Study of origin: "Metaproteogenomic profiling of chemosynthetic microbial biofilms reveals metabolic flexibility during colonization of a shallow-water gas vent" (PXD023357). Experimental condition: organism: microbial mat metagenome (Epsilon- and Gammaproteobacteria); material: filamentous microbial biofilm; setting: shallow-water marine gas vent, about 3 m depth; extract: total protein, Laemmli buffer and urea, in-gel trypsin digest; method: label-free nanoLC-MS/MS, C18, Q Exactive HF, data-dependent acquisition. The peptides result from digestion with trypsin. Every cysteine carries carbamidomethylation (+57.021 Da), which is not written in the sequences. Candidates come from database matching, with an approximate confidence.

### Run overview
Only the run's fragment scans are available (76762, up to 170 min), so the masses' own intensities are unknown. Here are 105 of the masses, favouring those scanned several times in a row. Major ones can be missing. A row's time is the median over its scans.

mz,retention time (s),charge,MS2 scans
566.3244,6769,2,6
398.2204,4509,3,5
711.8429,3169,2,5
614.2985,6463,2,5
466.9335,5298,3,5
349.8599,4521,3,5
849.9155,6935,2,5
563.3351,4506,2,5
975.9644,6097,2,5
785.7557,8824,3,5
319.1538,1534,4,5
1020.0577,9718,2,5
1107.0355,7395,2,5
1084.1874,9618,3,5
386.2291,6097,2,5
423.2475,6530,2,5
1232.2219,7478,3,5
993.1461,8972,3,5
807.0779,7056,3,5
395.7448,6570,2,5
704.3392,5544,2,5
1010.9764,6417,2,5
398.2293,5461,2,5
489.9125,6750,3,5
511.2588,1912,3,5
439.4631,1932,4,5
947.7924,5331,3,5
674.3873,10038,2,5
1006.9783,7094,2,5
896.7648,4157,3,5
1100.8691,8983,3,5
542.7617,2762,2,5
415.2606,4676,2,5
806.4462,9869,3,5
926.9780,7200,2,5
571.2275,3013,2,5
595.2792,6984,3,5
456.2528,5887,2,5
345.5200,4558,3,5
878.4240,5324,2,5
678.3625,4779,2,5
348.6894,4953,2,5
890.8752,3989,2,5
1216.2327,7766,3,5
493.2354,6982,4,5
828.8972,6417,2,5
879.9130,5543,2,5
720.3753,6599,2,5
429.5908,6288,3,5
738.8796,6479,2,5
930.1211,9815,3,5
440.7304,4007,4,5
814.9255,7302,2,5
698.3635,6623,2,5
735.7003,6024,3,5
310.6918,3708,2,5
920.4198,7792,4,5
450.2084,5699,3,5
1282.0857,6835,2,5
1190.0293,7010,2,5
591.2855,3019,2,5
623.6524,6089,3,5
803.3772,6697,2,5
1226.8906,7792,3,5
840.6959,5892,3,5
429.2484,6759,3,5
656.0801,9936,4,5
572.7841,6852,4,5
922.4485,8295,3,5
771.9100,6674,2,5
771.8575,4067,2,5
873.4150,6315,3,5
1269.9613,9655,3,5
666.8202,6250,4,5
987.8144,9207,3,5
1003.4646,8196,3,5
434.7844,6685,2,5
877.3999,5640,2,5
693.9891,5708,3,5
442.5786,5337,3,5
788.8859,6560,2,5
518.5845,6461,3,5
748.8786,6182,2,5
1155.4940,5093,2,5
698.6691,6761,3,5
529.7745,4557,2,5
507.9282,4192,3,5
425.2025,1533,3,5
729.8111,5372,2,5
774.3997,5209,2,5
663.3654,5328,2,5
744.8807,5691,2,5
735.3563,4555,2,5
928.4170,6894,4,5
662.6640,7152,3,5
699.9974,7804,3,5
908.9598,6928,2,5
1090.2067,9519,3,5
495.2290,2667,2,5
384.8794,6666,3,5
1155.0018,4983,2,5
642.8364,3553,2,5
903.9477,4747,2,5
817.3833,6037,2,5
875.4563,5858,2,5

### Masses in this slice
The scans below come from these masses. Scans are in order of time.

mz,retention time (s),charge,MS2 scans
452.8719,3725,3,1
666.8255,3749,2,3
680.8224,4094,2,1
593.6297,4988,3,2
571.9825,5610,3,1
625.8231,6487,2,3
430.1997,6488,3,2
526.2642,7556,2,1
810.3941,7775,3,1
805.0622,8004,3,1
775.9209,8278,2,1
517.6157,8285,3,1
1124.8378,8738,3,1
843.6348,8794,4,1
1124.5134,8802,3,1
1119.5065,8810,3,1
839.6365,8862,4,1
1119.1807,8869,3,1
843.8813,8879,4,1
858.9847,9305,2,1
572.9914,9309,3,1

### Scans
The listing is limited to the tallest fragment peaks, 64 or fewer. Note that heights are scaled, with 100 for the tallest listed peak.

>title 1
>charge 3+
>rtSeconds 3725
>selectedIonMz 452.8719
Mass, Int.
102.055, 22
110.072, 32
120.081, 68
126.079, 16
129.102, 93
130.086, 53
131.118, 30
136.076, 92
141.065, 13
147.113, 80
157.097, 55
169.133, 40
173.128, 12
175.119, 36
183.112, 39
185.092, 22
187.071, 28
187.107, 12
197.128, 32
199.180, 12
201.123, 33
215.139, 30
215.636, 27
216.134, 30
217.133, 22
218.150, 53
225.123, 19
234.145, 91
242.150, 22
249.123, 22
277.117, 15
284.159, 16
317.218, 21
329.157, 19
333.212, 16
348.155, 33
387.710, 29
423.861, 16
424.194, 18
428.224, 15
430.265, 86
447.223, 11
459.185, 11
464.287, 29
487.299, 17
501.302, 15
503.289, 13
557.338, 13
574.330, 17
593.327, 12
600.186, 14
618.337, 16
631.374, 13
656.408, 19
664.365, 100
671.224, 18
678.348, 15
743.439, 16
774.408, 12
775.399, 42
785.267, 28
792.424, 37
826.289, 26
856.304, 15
Best match: SPFEDANAAPVSK and an aluminium ion in place of three protons (+23.958 Da), position not fixed by the fragments (90%)
Peak annotations: y1 = 147.113; y2 = 234.145; y3 = 333.212; y4 = 430.265; y4^2+ = 215.636; y5 = 501.302; y12^3+ = 423.861; b2 = 185.092; b5 = 600.186; b6 = 671.224; b7 = 785.267; b8 = 856.304; y1-H2O = 129.102; y1-NH3 = 130.086; y2-H2O = 216.134; y5-H2O^2+ = 242.150; a2 = 157.097; int. PVS = 284.159; imm. F = 120.081; y12^3+ iso1 = 424.194

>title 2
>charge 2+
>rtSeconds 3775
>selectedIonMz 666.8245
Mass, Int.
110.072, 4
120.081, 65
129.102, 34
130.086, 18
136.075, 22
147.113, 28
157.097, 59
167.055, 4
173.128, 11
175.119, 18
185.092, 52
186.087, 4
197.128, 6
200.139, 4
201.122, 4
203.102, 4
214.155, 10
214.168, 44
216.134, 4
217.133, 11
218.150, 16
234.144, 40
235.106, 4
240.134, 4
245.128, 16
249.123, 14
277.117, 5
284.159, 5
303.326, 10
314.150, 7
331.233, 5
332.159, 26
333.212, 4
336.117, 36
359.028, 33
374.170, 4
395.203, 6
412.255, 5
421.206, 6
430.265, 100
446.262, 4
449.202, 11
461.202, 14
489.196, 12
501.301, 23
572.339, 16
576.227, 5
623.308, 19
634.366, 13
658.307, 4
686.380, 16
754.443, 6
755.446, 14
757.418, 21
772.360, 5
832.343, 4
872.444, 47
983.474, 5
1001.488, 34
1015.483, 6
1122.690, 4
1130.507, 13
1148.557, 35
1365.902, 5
Compared with scan 1, the neutral mass is about 23.96 Da lighter. The peaks in common include that scan's b2, y1, y2, y3, y4 and y5. Moved by the same mass: scan 1's b5 to 576.227, b8 to 832.343.
Best match: SPFEDANAAPVSK (99%)
Peak annotations: y1 = 147.113; y2 = 234.144; y3 = 333.212; y4 = 430.265; y5 = 501.301; y6 = 572.339; y7 = 686.380; y8 = 757.418; y9 = 872.444; y10 = 1001.488; y11 = 1148.557; y12^2+ = 623.308; b2 = 185.092; b3 = 332.159; b4 = 461.202; b5 = 576.227; b8 = 832.343; y1-H2O = 129.102; y1-NH3 = 130.086; y2-H2O = 216.134; y4-H2O = 412.255; y10-H2O = 983.474; b3-H2O = 314.150; a2 = 157.097; prec-NH3^2+ = 658.307; int. AN = 186.087; int. PV = 197.128; int. PF-CO = 217.133; int. AAP = 240.134; int. PF = 245.128; int. FE-CO = 249.123; int. FE = 277.117; int. PVS = 284.159; int. PFE = 374.170; int. PFED = 489.196; imm. F = 120.081

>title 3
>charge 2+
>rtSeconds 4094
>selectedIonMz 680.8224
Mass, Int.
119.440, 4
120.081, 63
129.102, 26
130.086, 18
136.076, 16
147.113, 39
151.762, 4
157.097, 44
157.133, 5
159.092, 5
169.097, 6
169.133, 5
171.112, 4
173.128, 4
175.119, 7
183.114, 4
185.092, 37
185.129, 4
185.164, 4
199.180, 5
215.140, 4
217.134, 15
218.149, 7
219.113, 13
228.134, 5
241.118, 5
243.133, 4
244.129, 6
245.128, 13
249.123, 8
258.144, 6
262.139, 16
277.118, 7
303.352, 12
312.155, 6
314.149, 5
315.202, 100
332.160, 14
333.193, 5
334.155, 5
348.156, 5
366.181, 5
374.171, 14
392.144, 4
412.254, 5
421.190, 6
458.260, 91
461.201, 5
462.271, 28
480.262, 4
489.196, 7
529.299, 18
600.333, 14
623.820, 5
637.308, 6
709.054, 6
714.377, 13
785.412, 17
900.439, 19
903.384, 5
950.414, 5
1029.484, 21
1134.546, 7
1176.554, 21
Relative to scan 2, this peptide measures about 28.00 Da heavier. Recurring here: scan 2's b2, b3, b4 and y1. Shifted by that mass: scan 2's y2 to 262.139, y4 to 458.260, y5 to 529.299, y6 to 600.333, y7 to 714.377.
Best match: SPFEDANAAPVS[Formyl]K (90%)
Peak annotations: y1 = 147.113; y2 = 262.139; y4 = 458.260; y5 = 529.299; y6 = 600.333; y7 = 714.377; y8 = 785.412; y9 = 900.439; y10 = 1029.484; y11 = 1176.554; y12^2+ = 637.308; b2 = 185.092; b3 = 332.160; b4 = 461.201; b9 = 903.384; y1-H2O = 129.102; y1-NH3 = 130.086; y2-H2O = 244.129; b3-H2O = 314.149; a2 = 157.097; int. AP = 169.097; int. PF-CO = 217.134; int. PF = 245.128; int. FE-CO = 249.123; int. FE = 277.118; int. PVS[Formyl] = 312.155; int. PFE = 374.171; int. FED = 392.144; int. PFED = 489.196; imm. F = 120.081

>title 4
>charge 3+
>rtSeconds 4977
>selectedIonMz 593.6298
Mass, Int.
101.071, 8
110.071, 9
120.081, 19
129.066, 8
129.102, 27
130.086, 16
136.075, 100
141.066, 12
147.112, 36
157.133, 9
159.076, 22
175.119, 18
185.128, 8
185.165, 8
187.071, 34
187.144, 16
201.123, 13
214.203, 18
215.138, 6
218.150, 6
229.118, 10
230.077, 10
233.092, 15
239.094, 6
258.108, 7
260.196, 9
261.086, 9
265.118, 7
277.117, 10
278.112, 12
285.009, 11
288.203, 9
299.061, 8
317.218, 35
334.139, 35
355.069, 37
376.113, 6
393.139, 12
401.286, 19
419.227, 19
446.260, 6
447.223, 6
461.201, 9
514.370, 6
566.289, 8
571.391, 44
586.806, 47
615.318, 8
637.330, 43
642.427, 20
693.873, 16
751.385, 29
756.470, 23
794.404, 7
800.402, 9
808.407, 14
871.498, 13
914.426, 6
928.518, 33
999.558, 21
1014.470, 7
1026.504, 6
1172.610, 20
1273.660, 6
Best match: YNDITPALREECGIK (98%)
Peak annotations: y1 = 147.112; y2 = 260.196; y3 = 317.218; y10 = 1172.610; y10^2+ = 586.806; y11 = 1273.660; y11^2+ = 637.330; y12^2+ = 693.873; y13^2+ = 751.385; y14^2+ = 808.407; b2 = 278.112; b3 = 393.139; y1-H2O = 129.102; y1-NH3 = 130.086; b2-NH3 = 261.086; b3-NH3 = 376.113; imm. Y = 136.075

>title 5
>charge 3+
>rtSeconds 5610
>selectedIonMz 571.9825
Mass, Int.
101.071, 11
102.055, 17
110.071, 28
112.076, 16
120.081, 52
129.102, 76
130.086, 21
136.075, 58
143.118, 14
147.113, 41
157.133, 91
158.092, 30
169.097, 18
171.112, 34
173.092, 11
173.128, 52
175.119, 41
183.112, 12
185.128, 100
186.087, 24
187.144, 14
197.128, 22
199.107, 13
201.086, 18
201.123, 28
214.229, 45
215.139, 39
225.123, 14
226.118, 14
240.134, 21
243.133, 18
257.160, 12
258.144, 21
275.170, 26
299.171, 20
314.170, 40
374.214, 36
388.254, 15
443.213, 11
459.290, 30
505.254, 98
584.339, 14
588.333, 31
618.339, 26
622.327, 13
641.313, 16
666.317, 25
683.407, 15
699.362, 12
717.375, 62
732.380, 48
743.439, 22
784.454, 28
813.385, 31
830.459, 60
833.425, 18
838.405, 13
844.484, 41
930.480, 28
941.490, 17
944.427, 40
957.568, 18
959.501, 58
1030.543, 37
Best match: LGADKVVTPTNIMAQR (99%)
Peak annotations: y1 = 175.119; y3 = 374.214; y4 = 505.254; y5 = 618.339; y6 = 732.380; y7 = 833.425; y8 = 930.480; b2 = 171.112; b6 = 584.339; b7 = 683.407; b8 = 784.454; y1-NH3 = 158.092; a2 = 143.118; imm. Q = 101.071
Another precursor seems to contribute: LAELEEALQK (2+), giving y1 = 147.113; b2 = 185.128; y2 = 275.170; b3 = 314.170; y3 = 388.254; y4 = 459.290; y5 = 588.333; y6 = 717.375; y7 = 830.459; y8 = 959.501; y9 = 1030.543

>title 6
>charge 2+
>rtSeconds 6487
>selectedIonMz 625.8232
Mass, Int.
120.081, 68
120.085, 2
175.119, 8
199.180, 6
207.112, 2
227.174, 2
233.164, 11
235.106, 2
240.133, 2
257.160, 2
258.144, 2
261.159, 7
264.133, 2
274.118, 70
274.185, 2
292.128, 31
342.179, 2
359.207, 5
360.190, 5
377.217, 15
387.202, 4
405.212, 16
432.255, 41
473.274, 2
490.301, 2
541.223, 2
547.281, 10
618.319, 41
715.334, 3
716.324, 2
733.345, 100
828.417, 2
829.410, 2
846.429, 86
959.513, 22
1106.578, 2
Best match: GSFLIDADGTVR (99%)
Peak annotations: y1 = 175.119; y2 = 274.185; y4 = 432.255; y5 = 547.281; y6 = 618.319; y7 = 733.345; y8 = 846.429; y9 = 959.513; y10 = 1106.578; b3 = 292.128; b4 = 405.212; y2-NH3 = 257.160; y7-H2O = 715.334; y7-NH3 = 716.324; y8-H2O = 828.417; y8-NH3 = 829.410; b3-H2O = 274.118; b4-H2O = 387.202; a3 = 264.133; a4 = 377.217; int. LI-CO = 199.180; int. SF-CO = 207.112; int. LI = 227.174; int. FL-CO = 233.164; int. SF = 235.106; int. GTV-H2O = 240.133; int. GTV = 258.144; int. FL = 261.159; imm. F = 120.081

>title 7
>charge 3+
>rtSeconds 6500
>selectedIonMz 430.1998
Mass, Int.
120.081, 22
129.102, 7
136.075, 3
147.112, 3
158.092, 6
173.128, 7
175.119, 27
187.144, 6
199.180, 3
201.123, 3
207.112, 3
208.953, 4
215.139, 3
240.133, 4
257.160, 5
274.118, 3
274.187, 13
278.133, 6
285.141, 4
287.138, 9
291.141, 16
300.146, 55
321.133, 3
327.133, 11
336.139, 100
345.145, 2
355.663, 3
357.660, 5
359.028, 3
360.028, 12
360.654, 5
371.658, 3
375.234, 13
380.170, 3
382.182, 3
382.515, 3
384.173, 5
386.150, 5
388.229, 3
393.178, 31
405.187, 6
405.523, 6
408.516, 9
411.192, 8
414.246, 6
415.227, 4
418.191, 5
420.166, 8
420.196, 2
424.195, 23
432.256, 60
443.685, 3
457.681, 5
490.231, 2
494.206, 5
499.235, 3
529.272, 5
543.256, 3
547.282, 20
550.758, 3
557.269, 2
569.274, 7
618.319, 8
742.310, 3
Against scan 6, this peptide measures about 37.95 Da heavier. Recurring here: that scan's y1, y2, y4, y5 and y6.
Best match: GSFLIDADGTVR + a calcium ion in place of two protons (+37.947 Da) (site open) (90%)
Peak annotations: y1 = 175.119; y2 = 274.187; y3 = 375.234; y4 = 432.256; y5 = 547.282; y6 = 618.319; y7^2+ = 386.150; y9^2+ = 499.235; y10^3+ = 382.182; y11^3+ = 411.192; b7 = 742.310; y1-NH3 = 158.092; y2-NH3 = 257.160; y4-H2O = 414.246; y4-NH3 = 415.227; y5-H2O = 529.272; y9-H2O^2+ = 490.231; b3-H2O = 274.118; prec-H2O^3+ = 424.195; imm. F = 120.081; y10^3+ iso1 = 382.515

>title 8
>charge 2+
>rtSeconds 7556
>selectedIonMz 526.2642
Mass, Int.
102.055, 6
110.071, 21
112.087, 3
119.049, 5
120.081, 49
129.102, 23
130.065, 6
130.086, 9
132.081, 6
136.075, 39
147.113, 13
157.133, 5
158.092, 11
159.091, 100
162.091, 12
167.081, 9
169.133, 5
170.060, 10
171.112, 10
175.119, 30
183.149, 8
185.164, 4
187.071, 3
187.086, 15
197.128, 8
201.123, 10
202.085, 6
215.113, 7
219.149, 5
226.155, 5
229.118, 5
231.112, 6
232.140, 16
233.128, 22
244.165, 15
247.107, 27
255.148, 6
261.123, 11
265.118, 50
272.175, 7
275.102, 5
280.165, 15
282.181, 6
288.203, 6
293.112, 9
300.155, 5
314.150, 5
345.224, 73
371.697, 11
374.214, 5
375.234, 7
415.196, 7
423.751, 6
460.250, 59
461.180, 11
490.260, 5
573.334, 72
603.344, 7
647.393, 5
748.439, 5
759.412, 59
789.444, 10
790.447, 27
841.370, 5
Best match: EYWLDIGR (99%)
Peak annotations: y1 = 175.119; y2 = 232.140; y3 = 345.224; y4 = 460.250; y5 = 573.334; y6 = 759.412; b2 = 293.112; y1-NH3 = 158.092; y2-NH3 = 215.113; y6-NH3^2+ = 371.697; b2-H2O = 275.102; b3-H2O = 461.180; a1 = 102.055; a2 = 265.118; int. IG = 171.112; int. LD-CO = 201.123; int. LD = 229.118; int. WLD = 415.196; imm. R-NH3 = 112.087; imm. Y = 136.075; imm. W = 159.091

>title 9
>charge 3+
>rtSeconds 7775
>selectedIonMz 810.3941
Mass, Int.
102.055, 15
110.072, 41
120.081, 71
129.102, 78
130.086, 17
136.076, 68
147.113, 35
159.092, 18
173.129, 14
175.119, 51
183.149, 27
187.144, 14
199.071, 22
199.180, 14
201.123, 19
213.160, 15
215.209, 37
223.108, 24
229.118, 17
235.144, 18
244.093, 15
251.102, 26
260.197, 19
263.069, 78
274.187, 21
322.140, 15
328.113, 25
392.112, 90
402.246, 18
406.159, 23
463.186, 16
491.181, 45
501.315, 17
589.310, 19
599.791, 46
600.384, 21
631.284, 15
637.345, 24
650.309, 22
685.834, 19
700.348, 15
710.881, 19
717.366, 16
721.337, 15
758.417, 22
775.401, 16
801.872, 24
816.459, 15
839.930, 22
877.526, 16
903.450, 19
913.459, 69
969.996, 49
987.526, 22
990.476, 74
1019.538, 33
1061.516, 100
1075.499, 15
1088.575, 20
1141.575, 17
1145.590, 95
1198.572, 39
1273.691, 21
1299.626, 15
Best match: M[Oxidation]DEVIFEEFKGTGNSEVVLNR (99%)
Peak annotations: y1 = 175.119; y3 = 402.246; y4 = 501.315; y5 = 600.384; y7 = 816.459; y9 = 987.526; y10 = 1088.575; y11 = 1145.590; y12 = 1273.691; y12^2+ = 637.345; y13^2+ = 710.881; y14^2+ = 775.401; y15^2+ = 839.930; y16^2+ = 913.459; y17^2+ = 969.996; y18^2+ = 1019.538; y20^2+ = 1141.575; b2 = 263.069; b3 = 392.112; b4 = 491.181; b2-CH4SO = 199.071; b3-CH4SO = 328.113; a4 = 463.186; int. EV-CO = 201.123; int. VI = 213.160; int. EV = 229.118; int. FEE = 406.159; imm. E = 102.055; imm. F = 120.081

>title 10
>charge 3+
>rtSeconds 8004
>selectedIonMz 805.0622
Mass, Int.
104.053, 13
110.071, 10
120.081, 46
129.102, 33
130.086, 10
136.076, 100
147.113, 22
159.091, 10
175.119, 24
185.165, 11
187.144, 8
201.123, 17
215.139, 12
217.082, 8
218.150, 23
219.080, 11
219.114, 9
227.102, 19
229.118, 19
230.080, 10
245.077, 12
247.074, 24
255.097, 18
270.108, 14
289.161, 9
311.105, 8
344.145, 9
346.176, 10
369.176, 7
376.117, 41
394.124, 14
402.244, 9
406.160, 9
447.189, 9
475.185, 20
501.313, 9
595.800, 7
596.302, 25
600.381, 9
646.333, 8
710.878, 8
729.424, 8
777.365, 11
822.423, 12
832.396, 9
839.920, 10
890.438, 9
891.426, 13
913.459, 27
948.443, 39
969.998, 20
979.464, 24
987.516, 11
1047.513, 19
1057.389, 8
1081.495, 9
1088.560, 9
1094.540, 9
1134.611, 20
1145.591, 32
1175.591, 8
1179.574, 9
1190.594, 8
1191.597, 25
Relative to scan 9, this peptide measures about 16.00 Da lighter. Recurring here: scan 9's y5, y9, y10, y11, y13^2+, y15^2+, y16^2+ and y17^2+. Moved by the same mass: scan 9's b2 to 247.074, b3 to 376.117, b4 to 475.185.
Best match: MDEVIFEEFKGTGNSEVVLNR (99%)
Peak annotations: y1 = 175.119; y2 = 289.161; y3 = 402.244; y4 = 501.313; y5 = 600.381; y6 = 729.424; y9 = 987.516; y10 = 1088.560; y11 = 1145.591; y13^2+ = 710.878; y15^2+ = 839.920; y16^2+ = 913.459; y17^2+ = 969.998; b2 = 247.074; b3 = 376.117; b4 = 475.185; a2 = 219.080; a4 = 447.189; int. DEV = 344.145; int. FEE = 406.160; imm. M = 104.053; imm. F = 120.081

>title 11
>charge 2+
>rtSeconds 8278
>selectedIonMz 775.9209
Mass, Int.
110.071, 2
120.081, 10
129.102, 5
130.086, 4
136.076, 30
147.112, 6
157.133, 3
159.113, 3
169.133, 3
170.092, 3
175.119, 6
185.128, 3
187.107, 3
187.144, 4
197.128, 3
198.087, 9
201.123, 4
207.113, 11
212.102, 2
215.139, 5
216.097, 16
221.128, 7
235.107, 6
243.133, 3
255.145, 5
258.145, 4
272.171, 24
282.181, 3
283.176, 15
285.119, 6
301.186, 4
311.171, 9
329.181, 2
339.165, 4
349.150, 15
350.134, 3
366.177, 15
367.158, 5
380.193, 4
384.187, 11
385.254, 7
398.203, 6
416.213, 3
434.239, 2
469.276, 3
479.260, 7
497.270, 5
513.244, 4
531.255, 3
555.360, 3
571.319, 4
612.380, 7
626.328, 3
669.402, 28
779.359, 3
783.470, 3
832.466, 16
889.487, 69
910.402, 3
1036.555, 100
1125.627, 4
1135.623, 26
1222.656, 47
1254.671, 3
Best match: GGTISVFGYGGGIIPR (99%)
Peak annotations: y1 = 175.119; y2 = 272.171; y3 = 385.254; y5 = 555.360; y6 = 612.380; y7 = 669.402; y8 = 832.466; y9 = 889.487; y10 = 1036.555; y11 = 1135.623; y12 = 1222.656; b3 = 216.097; b4 = 329.181; b5 = 416.213; y2-NH3 = 255.145; b3-H2O = 198.087; b4-H2O = 311.171; b5-H2O = 398.203; b6-H2O = 497.270; a4 = 301.186; int. SV-CO = 159.113; int. SV = 187.107; int. TI-CO = 187.144; int. TI-H2O = 197.128; int. IS = 201.123; int. TI = 215.139; imm. F = 120.081; imm. Y = 136.076

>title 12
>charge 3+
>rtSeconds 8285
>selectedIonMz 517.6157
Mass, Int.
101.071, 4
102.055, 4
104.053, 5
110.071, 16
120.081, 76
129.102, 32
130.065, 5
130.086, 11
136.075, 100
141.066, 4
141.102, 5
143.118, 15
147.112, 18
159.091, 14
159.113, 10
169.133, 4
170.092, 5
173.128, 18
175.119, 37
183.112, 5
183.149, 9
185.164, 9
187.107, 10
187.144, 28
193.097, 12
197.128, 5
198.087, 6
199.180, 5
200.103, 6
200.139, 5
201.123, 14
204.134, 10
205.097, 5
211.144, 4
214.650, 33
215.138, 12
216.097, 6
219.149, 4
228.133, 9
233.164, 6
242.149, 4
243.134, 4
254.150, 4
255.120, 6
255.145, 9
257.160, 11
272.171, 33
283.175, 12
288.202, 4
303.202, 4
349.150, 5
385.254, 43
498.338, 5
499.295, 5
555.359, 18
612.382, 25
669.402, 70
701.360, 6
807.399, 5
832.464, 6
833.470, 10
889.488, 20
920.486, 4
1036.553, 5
The same neutral mass as scan 11, at another charge and at about the same time. Shared peaks include scan 11's y2, y3, y5, y6, y7, y8, y9 and y10.
Best match: GGTISVFGYGGGIIPR (99%)
Peak annotations: y1 = 175.119; y2 = 272.171; y3 = 385.254; y4 = 498.338; y5 = 555.359; y6 = 612.382; y7 = 669.402; y8 = 832.464; y9 = 889.488; y10 = 1036.553; b3 = 216.097; y2-NH3 = 255.145; b3-H2O = 198.087; b8-H2O = 701.360; int. SV-CO = 159.113; int. IS-CO = 173.128; int. IS-H2O = 183.112; int. IP-CO = 183.149; int. SV = 187.107; int. TI-CO = 187.144; int. TI-H2O = 197.128; int. IS = 201.123; int. FG = 205.097; int. IP = 211.144; int. TI = 215.138; int. GGI = 228.133; imm. F = 120.081; imm. Y = 136.075

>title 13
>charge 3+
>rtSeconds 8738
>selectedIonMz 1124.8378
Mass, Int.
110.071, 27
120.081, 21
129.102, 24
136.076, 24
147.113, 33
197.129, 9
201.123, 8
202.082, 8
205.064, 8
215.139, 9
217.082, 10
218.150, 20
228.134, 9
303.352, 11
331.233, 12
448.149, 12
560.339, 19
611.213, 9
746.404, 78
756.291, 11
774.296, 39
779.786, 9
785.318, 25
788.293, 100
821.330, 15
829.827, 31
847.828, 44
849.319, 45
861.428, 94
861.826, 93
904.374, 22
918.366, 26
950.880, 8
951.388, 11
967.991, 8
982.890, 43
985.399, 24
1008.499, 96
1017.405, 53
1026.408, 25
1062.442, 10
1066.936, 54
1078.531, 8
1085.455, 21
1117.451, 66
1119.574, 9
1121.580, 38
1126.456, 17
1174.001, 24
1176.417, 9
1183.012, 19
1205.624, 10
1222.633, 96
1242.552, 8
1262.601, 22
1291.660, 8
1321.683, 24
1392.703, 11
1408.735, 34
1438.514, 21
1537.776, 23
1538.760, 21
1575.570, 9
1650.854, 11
Best match: M[Oxidation]GNEYTHPDDFDHFIESVTLFN[Deamidated]GETQLAK (99%)
Peak annotations: y1 = 147.113; y2 = 218.150; y3 = 331.233; y5 = 560.339; y7 = 746.404; y8 = 861.428; y9 = 1008.499; y10 = 1121.580; y11 = 1222.633; y12 = 1321.683; y13 = 1408.735; y14 = 1537.776; y15 = 1650.854; y17^2+ = 967.991; y22^2+ = 1262.601; b2 = 205.064; b4 = 448.149; b5 = 611.213; b7 = 849.319; b10 = 1176.417; b12 = 1438.514; b13 = 1575.570; b13^2+ = 788.293; b14^2+ = 861.826; b15^2+ = 918.366; b16^2+ = 982.890; b17^2+ = 1026.408; b19^2+ = 1126.456; b20^2+ = 1183.012; y1-H2O = 129.102; y2-NH3 = 201.123; b7-CH4SO = 785.318; b13-NH3^2+ = 779.786; b17-H2O^2+ = 1017.405; b18-H2O^2+ = 1066.936; b19-H2O^2+ = 1117.451; b20-H2O^2+ = 1174.001; int. TL-H2O = 197.129; int. TL = 215.139; int. ES = 217.082; imm. H = 110.071; imm. F = 120.081; imm. Y = 136.076

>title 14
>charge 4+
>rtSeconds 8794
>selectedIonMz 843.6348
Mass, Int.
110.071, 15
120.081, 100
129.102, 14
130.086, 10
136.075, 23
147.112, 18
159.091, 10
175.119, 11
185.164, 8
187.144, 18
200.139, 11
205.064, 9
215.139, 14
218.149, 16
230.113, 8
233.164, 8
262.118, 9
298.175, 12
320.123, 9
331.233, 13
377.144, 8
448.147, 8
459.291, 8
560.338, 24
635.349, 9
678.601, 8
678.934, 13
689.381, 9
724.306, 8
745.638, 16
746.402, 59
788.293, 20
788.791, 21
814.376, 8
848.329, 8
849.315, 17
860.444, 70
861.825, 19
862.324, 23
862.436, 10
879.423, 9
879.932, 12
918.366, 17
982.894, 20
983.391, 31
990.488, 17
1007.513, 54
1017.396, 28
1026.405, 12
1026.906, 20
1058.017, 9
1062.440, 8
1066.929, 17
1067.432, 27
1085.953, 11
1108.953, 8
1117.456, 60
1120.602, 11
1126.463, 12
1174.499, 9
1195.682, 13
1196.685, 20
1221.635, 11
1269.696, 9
Relative to scan 13, this peptide measures about 0.98 Da lighter. Recurring here: scan 13's b16^2+, b17^2+, b19^2+, y1, y2, y3, y5 and y7. Shifted by that mass: that scan's y8 to 860.444, y9 to 1007.513, y10 to 1120.602, y11 to 1221.635.
Best match: M[Oxidation]GNEYTHPDDFDHFIESVTLFNGETQLAK (99%)
Peak annotations: y1 = 147.112; y2 = 218.149; y3 = 331.233; y4 = 459.291; y5 = 560.338; y6 = 689.381; y7 = 746.402; y8 = 860.444; y9 = 1007.513; y10 = 1120.602; y11 = 1221.635; b2 = 205.064; b4 = 448.147; b7 = 849.315; b13^2+ = 788.293; b14^2+ = 861.825; b15^2+ = 918.366; b16^2+ = 982.894; b17^2+ = 1026.405; b19^2+ = 1126.463; y1-H2O = 129.102; y1-NH3 = 130.086; y2-H2O = 200.139; y9-NH3 = 990.488; b17-H2O^2+ = 1017.396; b18-H2O^2+ = 1066.929; b18-NH3^2+ = 1067.432; b19-H2O^2+ = 1117.456; b20-NH3^2+ = 1174.499; int. TL-CO = 187.144; int. TL = 215.139; int. TQ = 230.113; int. FN = 262.118; imm. H = 110.071; imm. F = 120.081; imm. Y = 136.075; b13^2+ iso1 = 788.791; b14^2+ iso1 = 862.324; b16^2+ iso1 = 983.391; b17^2+ iso1 = 1026.906

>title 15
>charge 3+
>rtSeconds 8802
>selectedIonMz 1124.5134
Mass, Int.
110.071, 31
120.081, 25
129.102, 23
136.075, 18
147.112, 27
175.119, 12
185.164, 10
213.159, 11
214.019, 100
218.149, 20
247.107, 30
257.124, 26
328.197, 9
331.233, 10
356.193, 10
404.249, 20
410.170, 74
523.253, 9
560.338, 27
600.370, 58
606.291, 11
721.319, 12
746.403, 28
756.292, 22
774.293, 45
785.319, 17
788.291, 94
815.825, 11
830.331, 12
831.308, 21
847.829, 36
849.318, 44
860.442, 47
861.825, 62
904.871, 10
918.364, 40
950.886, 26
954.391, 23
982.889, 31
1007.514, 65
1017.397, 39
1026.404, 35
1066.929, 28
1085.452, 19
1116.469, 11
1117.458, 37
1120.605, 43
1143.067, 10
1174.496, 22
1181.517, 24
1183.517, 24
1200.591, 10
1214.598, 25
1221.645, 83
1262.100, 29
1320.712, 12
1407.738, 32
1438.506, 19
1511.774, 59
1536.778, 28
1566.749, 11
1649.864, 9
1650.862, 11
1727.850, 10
Same neutral mass as scan 14, at another charge and at about the same time. The peaks in common include scan 14's y2, y3, y5, y7, y8, y9, y10 and y11.
Best match: M[Oxidation]GNEYTHPDDFDHFIESVTLFNGETQLAK (99%)
Peak annotations: y1 = 147.112; y2 = 218.149; y3 = 331.233; y5 = 560.338; y7 = 746.403; y8 = 860.442; y9 = 1007.514; y10 = 1120.605; y11 = 1221.645; y12 = 1320.712; y13 = 1407.738; y14 = 1536.778; y15 = 1649.864; y22^2+ = 1262.100; b7 = 849.318; b12 = 1438.506; b13^2+ = 788.291; b14^2+ = 861.825; b15^2+ = 918.364; b16^2+ = 982.889; b17^2+ = 1026.404; y1-H2O = 129.102; b7-CH4SO = 785.319; b7-H2O = 831.308; b17-H2O^2+ = 1017.397; b18-H2O^2+ = 1066.929; b19-H2O^2+ = 1117.458; b20-NH3^2+ = 1174.496; imm. H = 110.071; imm. F = 120.081; imm. Y = 136.075; y15 iso1 = 1650.862

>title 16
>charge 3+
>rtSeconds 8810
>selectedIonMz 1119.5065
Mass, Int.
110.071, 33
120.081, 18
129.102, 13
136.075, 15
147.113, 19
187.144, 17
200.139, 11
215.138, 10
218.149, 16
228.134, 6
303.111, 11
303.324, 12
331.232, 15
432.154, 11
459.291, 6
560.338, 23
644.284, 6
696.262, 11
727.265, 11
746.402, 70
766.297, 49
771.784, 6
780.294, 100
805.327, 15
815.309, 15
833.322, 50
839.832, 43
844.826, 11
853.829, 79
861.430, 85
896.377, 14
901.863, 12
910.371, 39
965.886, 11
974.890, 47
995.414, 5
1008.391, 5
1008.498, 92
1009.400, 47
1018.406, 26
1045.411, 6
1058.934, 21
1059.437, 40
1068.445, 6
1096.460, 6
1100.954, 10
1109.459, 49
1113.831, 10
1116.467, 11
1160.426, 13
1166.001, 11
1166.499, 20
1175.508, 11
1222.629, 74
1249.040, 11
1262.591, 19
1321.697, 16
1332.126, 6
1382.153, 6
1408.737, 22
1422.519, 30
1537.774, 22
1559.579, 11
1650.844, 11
Relative to scan 13, this peptide measures about 15.99 Da lighter. Recurring here: that scan's y8, y9, y11, y12, y13, y14, y15 and y22^2+. Shifted by that mass: that scan's b4 to 432.154, b7 to 833.322, b10 to 1160.426, b12 to 1422.519, b13 to 1559.579.
Best match: MGNEYTHPDDFDHFIESVTLFN[Deamidated]GETQLAK (99%)
Peak annotations: y1 = 147.113; y2 = 218.149; y3 = 331.232; y4 = 459.291; y5 = 560.338; y7 = 746.402; y8 = 861.430; y9 = 1008.498; y11 = 1222.629; y12 = 1321.697; y13 = 1408.737; y14 = 1537.774; y15 = 1650.844; y22^2+ = 1262.591; b3 = 303.111; b4 = 432.154; b6 = 696.262; b7 = 833.322; b10 = 1160.426; b12 = 1422.519; b13 = 1559.579; b13^2+ = 780.294; b14^2+ = 853.829; b15^2+ = 910.371; b16^2+ = 974.890; b17^2+ = 1018.406; y1-H2O = 129.102; y2-H2O = 200.139; b7-H2O = 815.309; b13-NH3^2+ = 771.784; b14-H2O^2+ = 844.826; b15-NH3^2+ = 901.863; b16-H2O^2+ = 965.886; b17-H2O^2+ = 1009.400; b18-H2O^2+ = 1058.934; b19-H2O^2+ = 1109.459; b20-H2O^2+ = 1166.001; b20-NH3^2+ = 1166.499; a7 = 805.327; prec-NH3^3+ = 1113.831; int. TL-CO = 187.144; int. TL = 215.138; int. PDDFDH = 727.265; imm. H = 110.071; imm. F = 120.081; imm. Y = 136.075; b18-H2O^2+ iso1 = 1059.437

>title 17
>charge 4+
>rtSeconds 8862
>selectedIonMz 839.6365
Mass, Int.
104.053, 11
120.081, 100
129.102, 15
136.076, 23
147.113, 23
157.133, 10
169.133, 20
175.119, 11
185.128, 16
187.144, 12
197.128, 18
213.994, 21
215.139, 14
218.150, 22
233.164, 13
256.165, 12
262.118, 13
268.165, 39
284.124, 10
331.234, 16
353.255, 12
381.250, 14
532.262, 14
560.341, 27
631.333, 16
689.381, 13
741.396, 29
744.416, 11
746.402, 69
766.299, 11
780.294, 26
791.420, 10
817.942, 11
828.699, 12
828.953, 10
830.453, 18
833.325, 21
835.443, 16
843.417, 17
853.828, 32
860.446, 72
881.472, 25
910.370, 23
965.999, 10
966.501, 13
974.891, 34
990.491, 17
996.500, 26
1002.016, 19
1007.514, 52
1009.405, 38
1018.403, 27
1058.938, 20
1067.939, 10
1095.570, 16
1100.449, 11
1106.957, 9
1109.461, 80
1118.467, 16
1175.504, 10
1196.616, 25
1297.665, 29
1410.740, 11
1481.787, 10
Compared with scan 16, this peptide measures about 0.98 Da lighter. Recurring here: that scan's b15^2+, b16^2+, b17^2+, y1, y2, y3, y5 and y7. Shifted by that mass: scan 16's y8 to 860.446, y9 to 1007.514.
Best match: MGNEYTHPDDFDHFIESVTLFNGETQLAK (99%)
Peak annotations: y1 = 147.113; y2 = 218.150; y3 = 331.234; y5 = 560.341; y6 = 689.381; y7 = 746.402; y8 = 860.446; y9 = 1007.514; b7 = 833.325; b13^2+ = 780.294; b14^2+ = 853.828; b15^2+ = 910.370; b16^2+ = 974.891; b17^2+ = 1018.403; b18^2+ = 1067.939; b19^2+ = 1118.467; y1-H2O = 129.102; y8-NH3 = 843.417; y9-NH3 = 990.491; b17-H2O^2+ = 1009.405; b18-H2O^2+ = 1058.938; b19-H2O^2+ = 1109.461; int. LA-CO = 157.133; int. LA = 185.128; int. TL-CO = 187.144; int. TL-H2O = 197.128; int. TL = 215.139; int. FN = 262.118; imm. M = 104.053; imm. F = 120.081; imm. Y = 136.076

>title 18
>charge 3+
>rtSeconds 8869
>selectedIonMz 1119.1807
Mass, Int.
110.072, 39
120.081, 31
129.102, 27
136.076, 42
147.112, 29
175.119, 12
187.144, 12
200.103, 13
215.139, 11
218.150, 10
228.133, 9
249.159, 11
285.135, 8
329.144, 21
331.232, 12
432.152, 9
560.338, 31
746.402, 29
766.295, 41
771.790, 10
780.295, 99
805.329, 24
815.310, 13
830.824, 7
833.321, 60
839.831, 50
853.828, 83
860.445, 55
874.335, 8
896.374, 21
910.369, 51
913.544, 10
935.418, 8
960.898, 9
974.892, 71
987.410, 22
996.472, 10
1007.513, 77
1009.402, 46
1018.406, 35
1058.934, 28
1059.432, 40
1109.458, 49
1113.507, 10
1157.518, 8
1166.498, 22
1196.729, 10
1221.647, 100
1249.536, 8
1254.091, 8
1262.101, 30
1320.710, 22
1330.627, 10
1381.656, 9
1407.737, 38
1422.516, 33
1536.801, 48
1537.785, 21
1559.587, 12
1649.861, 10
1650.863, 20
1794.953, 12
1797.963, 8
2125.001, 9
Same neutral mass as scan 17, in a different charge state and at about the same time. Shared peaks include that scan's b17^2+, y1, y2, y3, y5, y7, y8 and y9.
Best match: MGNEYTHPDDFDHFIESVTLFNGETQLAK (99%)
Peak annotations: y1 = 147.112; y2 = 218.150; y3 = 331.232; y5 = 560.338; y7 = 746.402; y8 = 860.445; y9 = 1007.513; y11 = 1221.647; y12 = 1320.710; y13 = 1407.737; y15 = 1649.861; y22^2+ = 1262.101; y23^2+ = 1330.627; b4 = 432.152; b7 = 833.321; b12 = 1422.516; b13 = 1559.587; b13^2+ = 780.295; b14^2+ = 853.828; b15^2+ = 910.369; b16^2+ = 974.892; b17^2+ = 1018.406; y1-H2O = 129.102; b7-H2O = 815.310; b17-H2O^2+ = 1009.402; b18-H2O^2+ = 1058.934; b18-NH3^2+ = 1059.432; b19-H2O^2+ = 1109.458; b20-NH3^2+ = 1166.498; a7 = 805.329; prec-NH3^3+ = 1113.507; int. TL-CO = 187.144; int. TL = 215.139; int. HF = 285.135; imm. H = 110.072; imm. F = 120.081; imm. Y = 136.076

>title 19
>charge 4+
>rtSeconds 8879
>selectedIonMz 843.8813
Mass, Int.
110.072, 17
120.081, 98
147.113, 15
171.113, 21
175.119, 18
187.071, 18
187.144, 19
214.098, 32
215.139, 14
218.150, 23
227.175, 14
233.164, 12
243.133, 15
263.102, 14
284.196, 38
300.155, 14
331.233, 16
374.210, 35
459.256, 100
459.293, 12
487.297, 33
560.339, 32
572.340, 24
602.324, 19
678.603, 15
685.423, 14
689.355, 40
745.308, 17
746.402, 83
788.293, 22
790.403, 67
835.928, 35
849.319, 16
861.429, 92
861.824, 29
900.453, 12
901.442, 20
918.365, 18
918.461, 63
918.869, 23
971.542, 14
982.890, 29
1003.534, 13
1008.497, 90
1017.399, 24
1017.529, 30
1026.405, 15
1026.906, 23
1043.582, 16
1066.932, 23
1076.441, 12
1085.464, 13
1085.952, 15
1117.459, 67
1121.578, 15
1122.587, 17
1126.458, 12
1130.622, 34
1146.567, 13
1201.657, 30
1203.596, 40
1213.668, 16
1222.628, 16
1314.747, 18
The same neutral mass as scan 13, in a different charge state, but 2 min later. Recurring here: that scan's y2, y3, y5, y7, y8, y9, y10 and y11.
Best match: M[Oxidation]GNEYTHPDDFDHFIESVTLFN[Deamidated]GETQLAK (90%); or MGNEYTH[Oxidation]PDDFDHFIESVTLFN[Deamidated]GETQLAK (5%)
Too few site-determining ions to place the modification firmly.
Peak annotations, taking the likeliest candidate: y1 = 147.113; y2 = 218.150; y3 = 331.233; y4 = 459.293; y5 = 560.339; y7 = 746.402; y8 = 861.429; y9 = 1008.497; y10 = 1121.578; y11 = 1222.628; b7 = 849.319; b13^2+ = 788.293; b14^2+ = 861.824; b15^2+ = 918.365; b16^2+ = 982.890; b17^2+ = 1026.405; b19^2+ = 1126.458; b17-H2O^2+ = 1017.399; b18-H2O^2+ = 1066.932; b19-H2O^2+ = 1117.459; int. GE = 187.071; int. TL-CO = 187.144; int. TL = 215.139; int. IE = 243.133; int. DF = 263.102; imm. H = 110.072; imm. F = 120.081; b15^2+ iso1 = 918.869; b17^2+ iso1 = 1026.906; y10 iso1 = 1122.587

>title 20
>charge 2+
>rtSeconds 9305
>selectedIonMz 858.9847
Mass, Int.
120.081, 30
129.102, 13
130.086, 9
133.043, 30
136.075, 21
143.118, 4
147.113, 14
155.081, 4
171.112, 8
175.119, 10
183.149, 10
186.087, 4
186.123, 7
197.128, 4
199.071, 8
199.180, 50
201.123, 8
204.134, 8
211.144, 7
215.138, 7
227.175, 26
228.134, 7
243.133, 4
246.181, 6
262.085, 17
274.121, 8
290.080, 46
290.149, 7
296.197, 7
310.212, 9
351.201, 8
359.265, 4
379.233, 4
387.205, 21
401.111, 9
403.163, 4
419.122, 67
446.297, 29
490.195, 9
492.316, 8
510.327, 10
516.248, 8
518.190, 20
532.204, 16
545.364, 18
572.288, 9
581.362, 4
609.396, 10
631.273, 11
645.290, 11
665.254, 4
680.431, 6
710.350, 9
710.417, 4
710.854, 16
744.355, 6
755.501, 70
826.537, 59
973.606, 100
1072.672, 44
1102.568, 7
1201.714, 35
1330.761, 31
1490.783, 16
Best match: IICEEVFAPIVSLVK (99%)
Peak annotations: y1 = 147.113; y2 = 246.181; y3 = 359.265; y4 = 446.297; y5 = 545.364; y7 = 755.501; y8 = 826.537; y9 = 973.606; y10 = 1072.672; y11 = 1201.714; y12 = 1330.761; y13 = 1490.783; b2 = 227.175; b3 = 387.205; b4 = 516.248; b5 = 645.290; b6 = 744.355; y1-H2O = 129.102; y1-NH3 = 130.086; a2 = 199.180; int. PI-CO = 183.149; int. SL = 201.123; int. PI = 211.144; int. CE-CO = 262.085; int. IC = 274.121; int. CE = 290.080; int. PIV = 310.212; int. CEE-H2O = 401.111; int. ICE = 403.163; int. CEE = 419.122; int. PIVSL = 510.327; int. CEEV = 518.190; int. ICEE = 532.204; int. PIVSLV = 609.396; imm. F = 120.081; imm. C(cam) = 133.043

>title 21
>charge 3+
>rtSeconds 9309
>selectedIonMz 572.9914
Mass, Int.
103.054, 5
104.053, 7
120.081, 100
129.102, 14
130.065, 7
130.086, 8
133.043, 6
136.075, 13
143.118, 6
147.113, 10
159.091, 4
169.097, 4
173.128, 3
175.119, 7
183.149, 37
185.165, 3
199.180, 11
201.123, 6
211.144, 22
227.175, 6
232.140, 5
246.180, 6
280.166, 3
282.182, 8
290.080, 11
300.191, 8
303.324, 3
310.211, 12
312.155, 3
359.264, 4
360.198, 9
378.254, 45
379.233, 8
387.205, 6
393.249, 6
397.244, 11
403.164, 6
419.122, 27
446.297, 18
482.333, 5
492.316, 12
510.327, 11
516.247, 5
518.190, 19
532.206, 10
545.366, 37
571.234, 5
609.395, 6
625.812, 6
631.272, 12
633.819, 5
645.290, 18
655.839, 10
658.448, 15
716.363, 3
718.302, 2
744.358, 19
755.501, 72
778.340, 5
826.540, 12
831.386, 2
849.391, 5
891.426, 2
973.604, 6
The same neutral mass as scan 20, in a different charge state and at about the same time. The peaks in common include that scan's y1, y2, y3, y4, y5, y7, y8 and y9.
Best match: IICEEVFAPIVSLVK (99%)
Peak annotations: y1 = 147.113; y2 = 246.180; y3 = 359.264; y4 = 446.297; y5 = 545.366; y6 = 658.448; y7 = 755.501; y7^2+ = 378.254; y8 = 826.540; y9 = 973.604; b2 = 227.175; b3 = 387.205; b4 = 516.247; b5 = 645.290; b6 = 744.358; b7 = 891.426; y1-H2O = 129.102; y1-NH3 = 130.086; a2 = 199.180; a6 = 716.363; int. AP = 169.097; int. SL-CO = 173.128; int. PI-CO = 183.149; int. SL = 201.123; int. PI = 211.144; int. API = 282.182; int. CE = 290.080; int. IVS = 300.191; int. PIV = 310.211; int. PIVS = 397.244; int. ICE = 403.164; int. CEE = 419.122; int. PIVSL = 510.327; int. CEEV = 518.190; int. ICEE = 532.206; int. PIVSLV = 609.395; imm. F = 120.081; imm. C(cam) = 133.043

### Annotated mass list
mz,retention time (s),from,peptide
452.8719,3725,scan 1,SPFEDANAAPVSK with an aluminium ion in place of three protons (+23.958 Da) (unlocalised)
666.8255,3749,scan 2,SPFEDANAAPVSK
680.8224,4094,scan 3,SPFEDANAAPVS[Formyl]K
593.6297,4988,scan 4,YNDITPALREECGIK
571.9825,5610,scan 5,LGADKVVTPTNIMAQR
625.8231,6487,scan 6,GSFLIDADGTVR
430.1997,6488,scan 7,"GSFLIDADGTVR and a calcium ion in place of two protons (+37.947 Da), position not fixed by the fragments"
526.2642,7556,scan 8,EYWLDIGR
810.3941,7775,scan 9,M[Oxidation]DEVIFEEFKGTGNSEVVLNR
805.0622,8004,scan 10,MDEVIFEEFKGTGNSEVVLNR
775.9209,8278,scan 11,GGTISVFGYGGGIIPR
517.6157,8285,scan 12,GGTISVFGYGGGIIPR
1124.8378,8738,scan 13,M[Oxidation]GNEYTHPDDFDHFIESVTLFN[Deamidated]GETQLAK
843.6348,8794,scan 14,M[Oxidation]GNEYTHPDDFDHFIESVTLFNGETQLAK
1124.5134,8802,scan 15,M[Oxidation]GNEYTHPDDFDHFIESVTLFNGETQLAK
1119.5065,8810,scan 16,MGNEYTHPDDFDHFIESVTLFN[Deamidated]GETQLAK
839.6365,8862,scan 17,MGNEYTHPDDFDHFIESVTLFNGETQLAK
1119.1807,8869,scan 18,MGNEYTHPDDFDHFIESVTLFNGETQLAK
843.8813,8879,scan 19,M[Oxidation]GNEYTHPDDFDHFIESVTLFN[Deamidated]GETQLAK (site uncertain)
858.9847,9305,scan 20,IICEEVFAPIVSLVK
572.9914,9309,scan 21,IICEEVFAPIVSLVK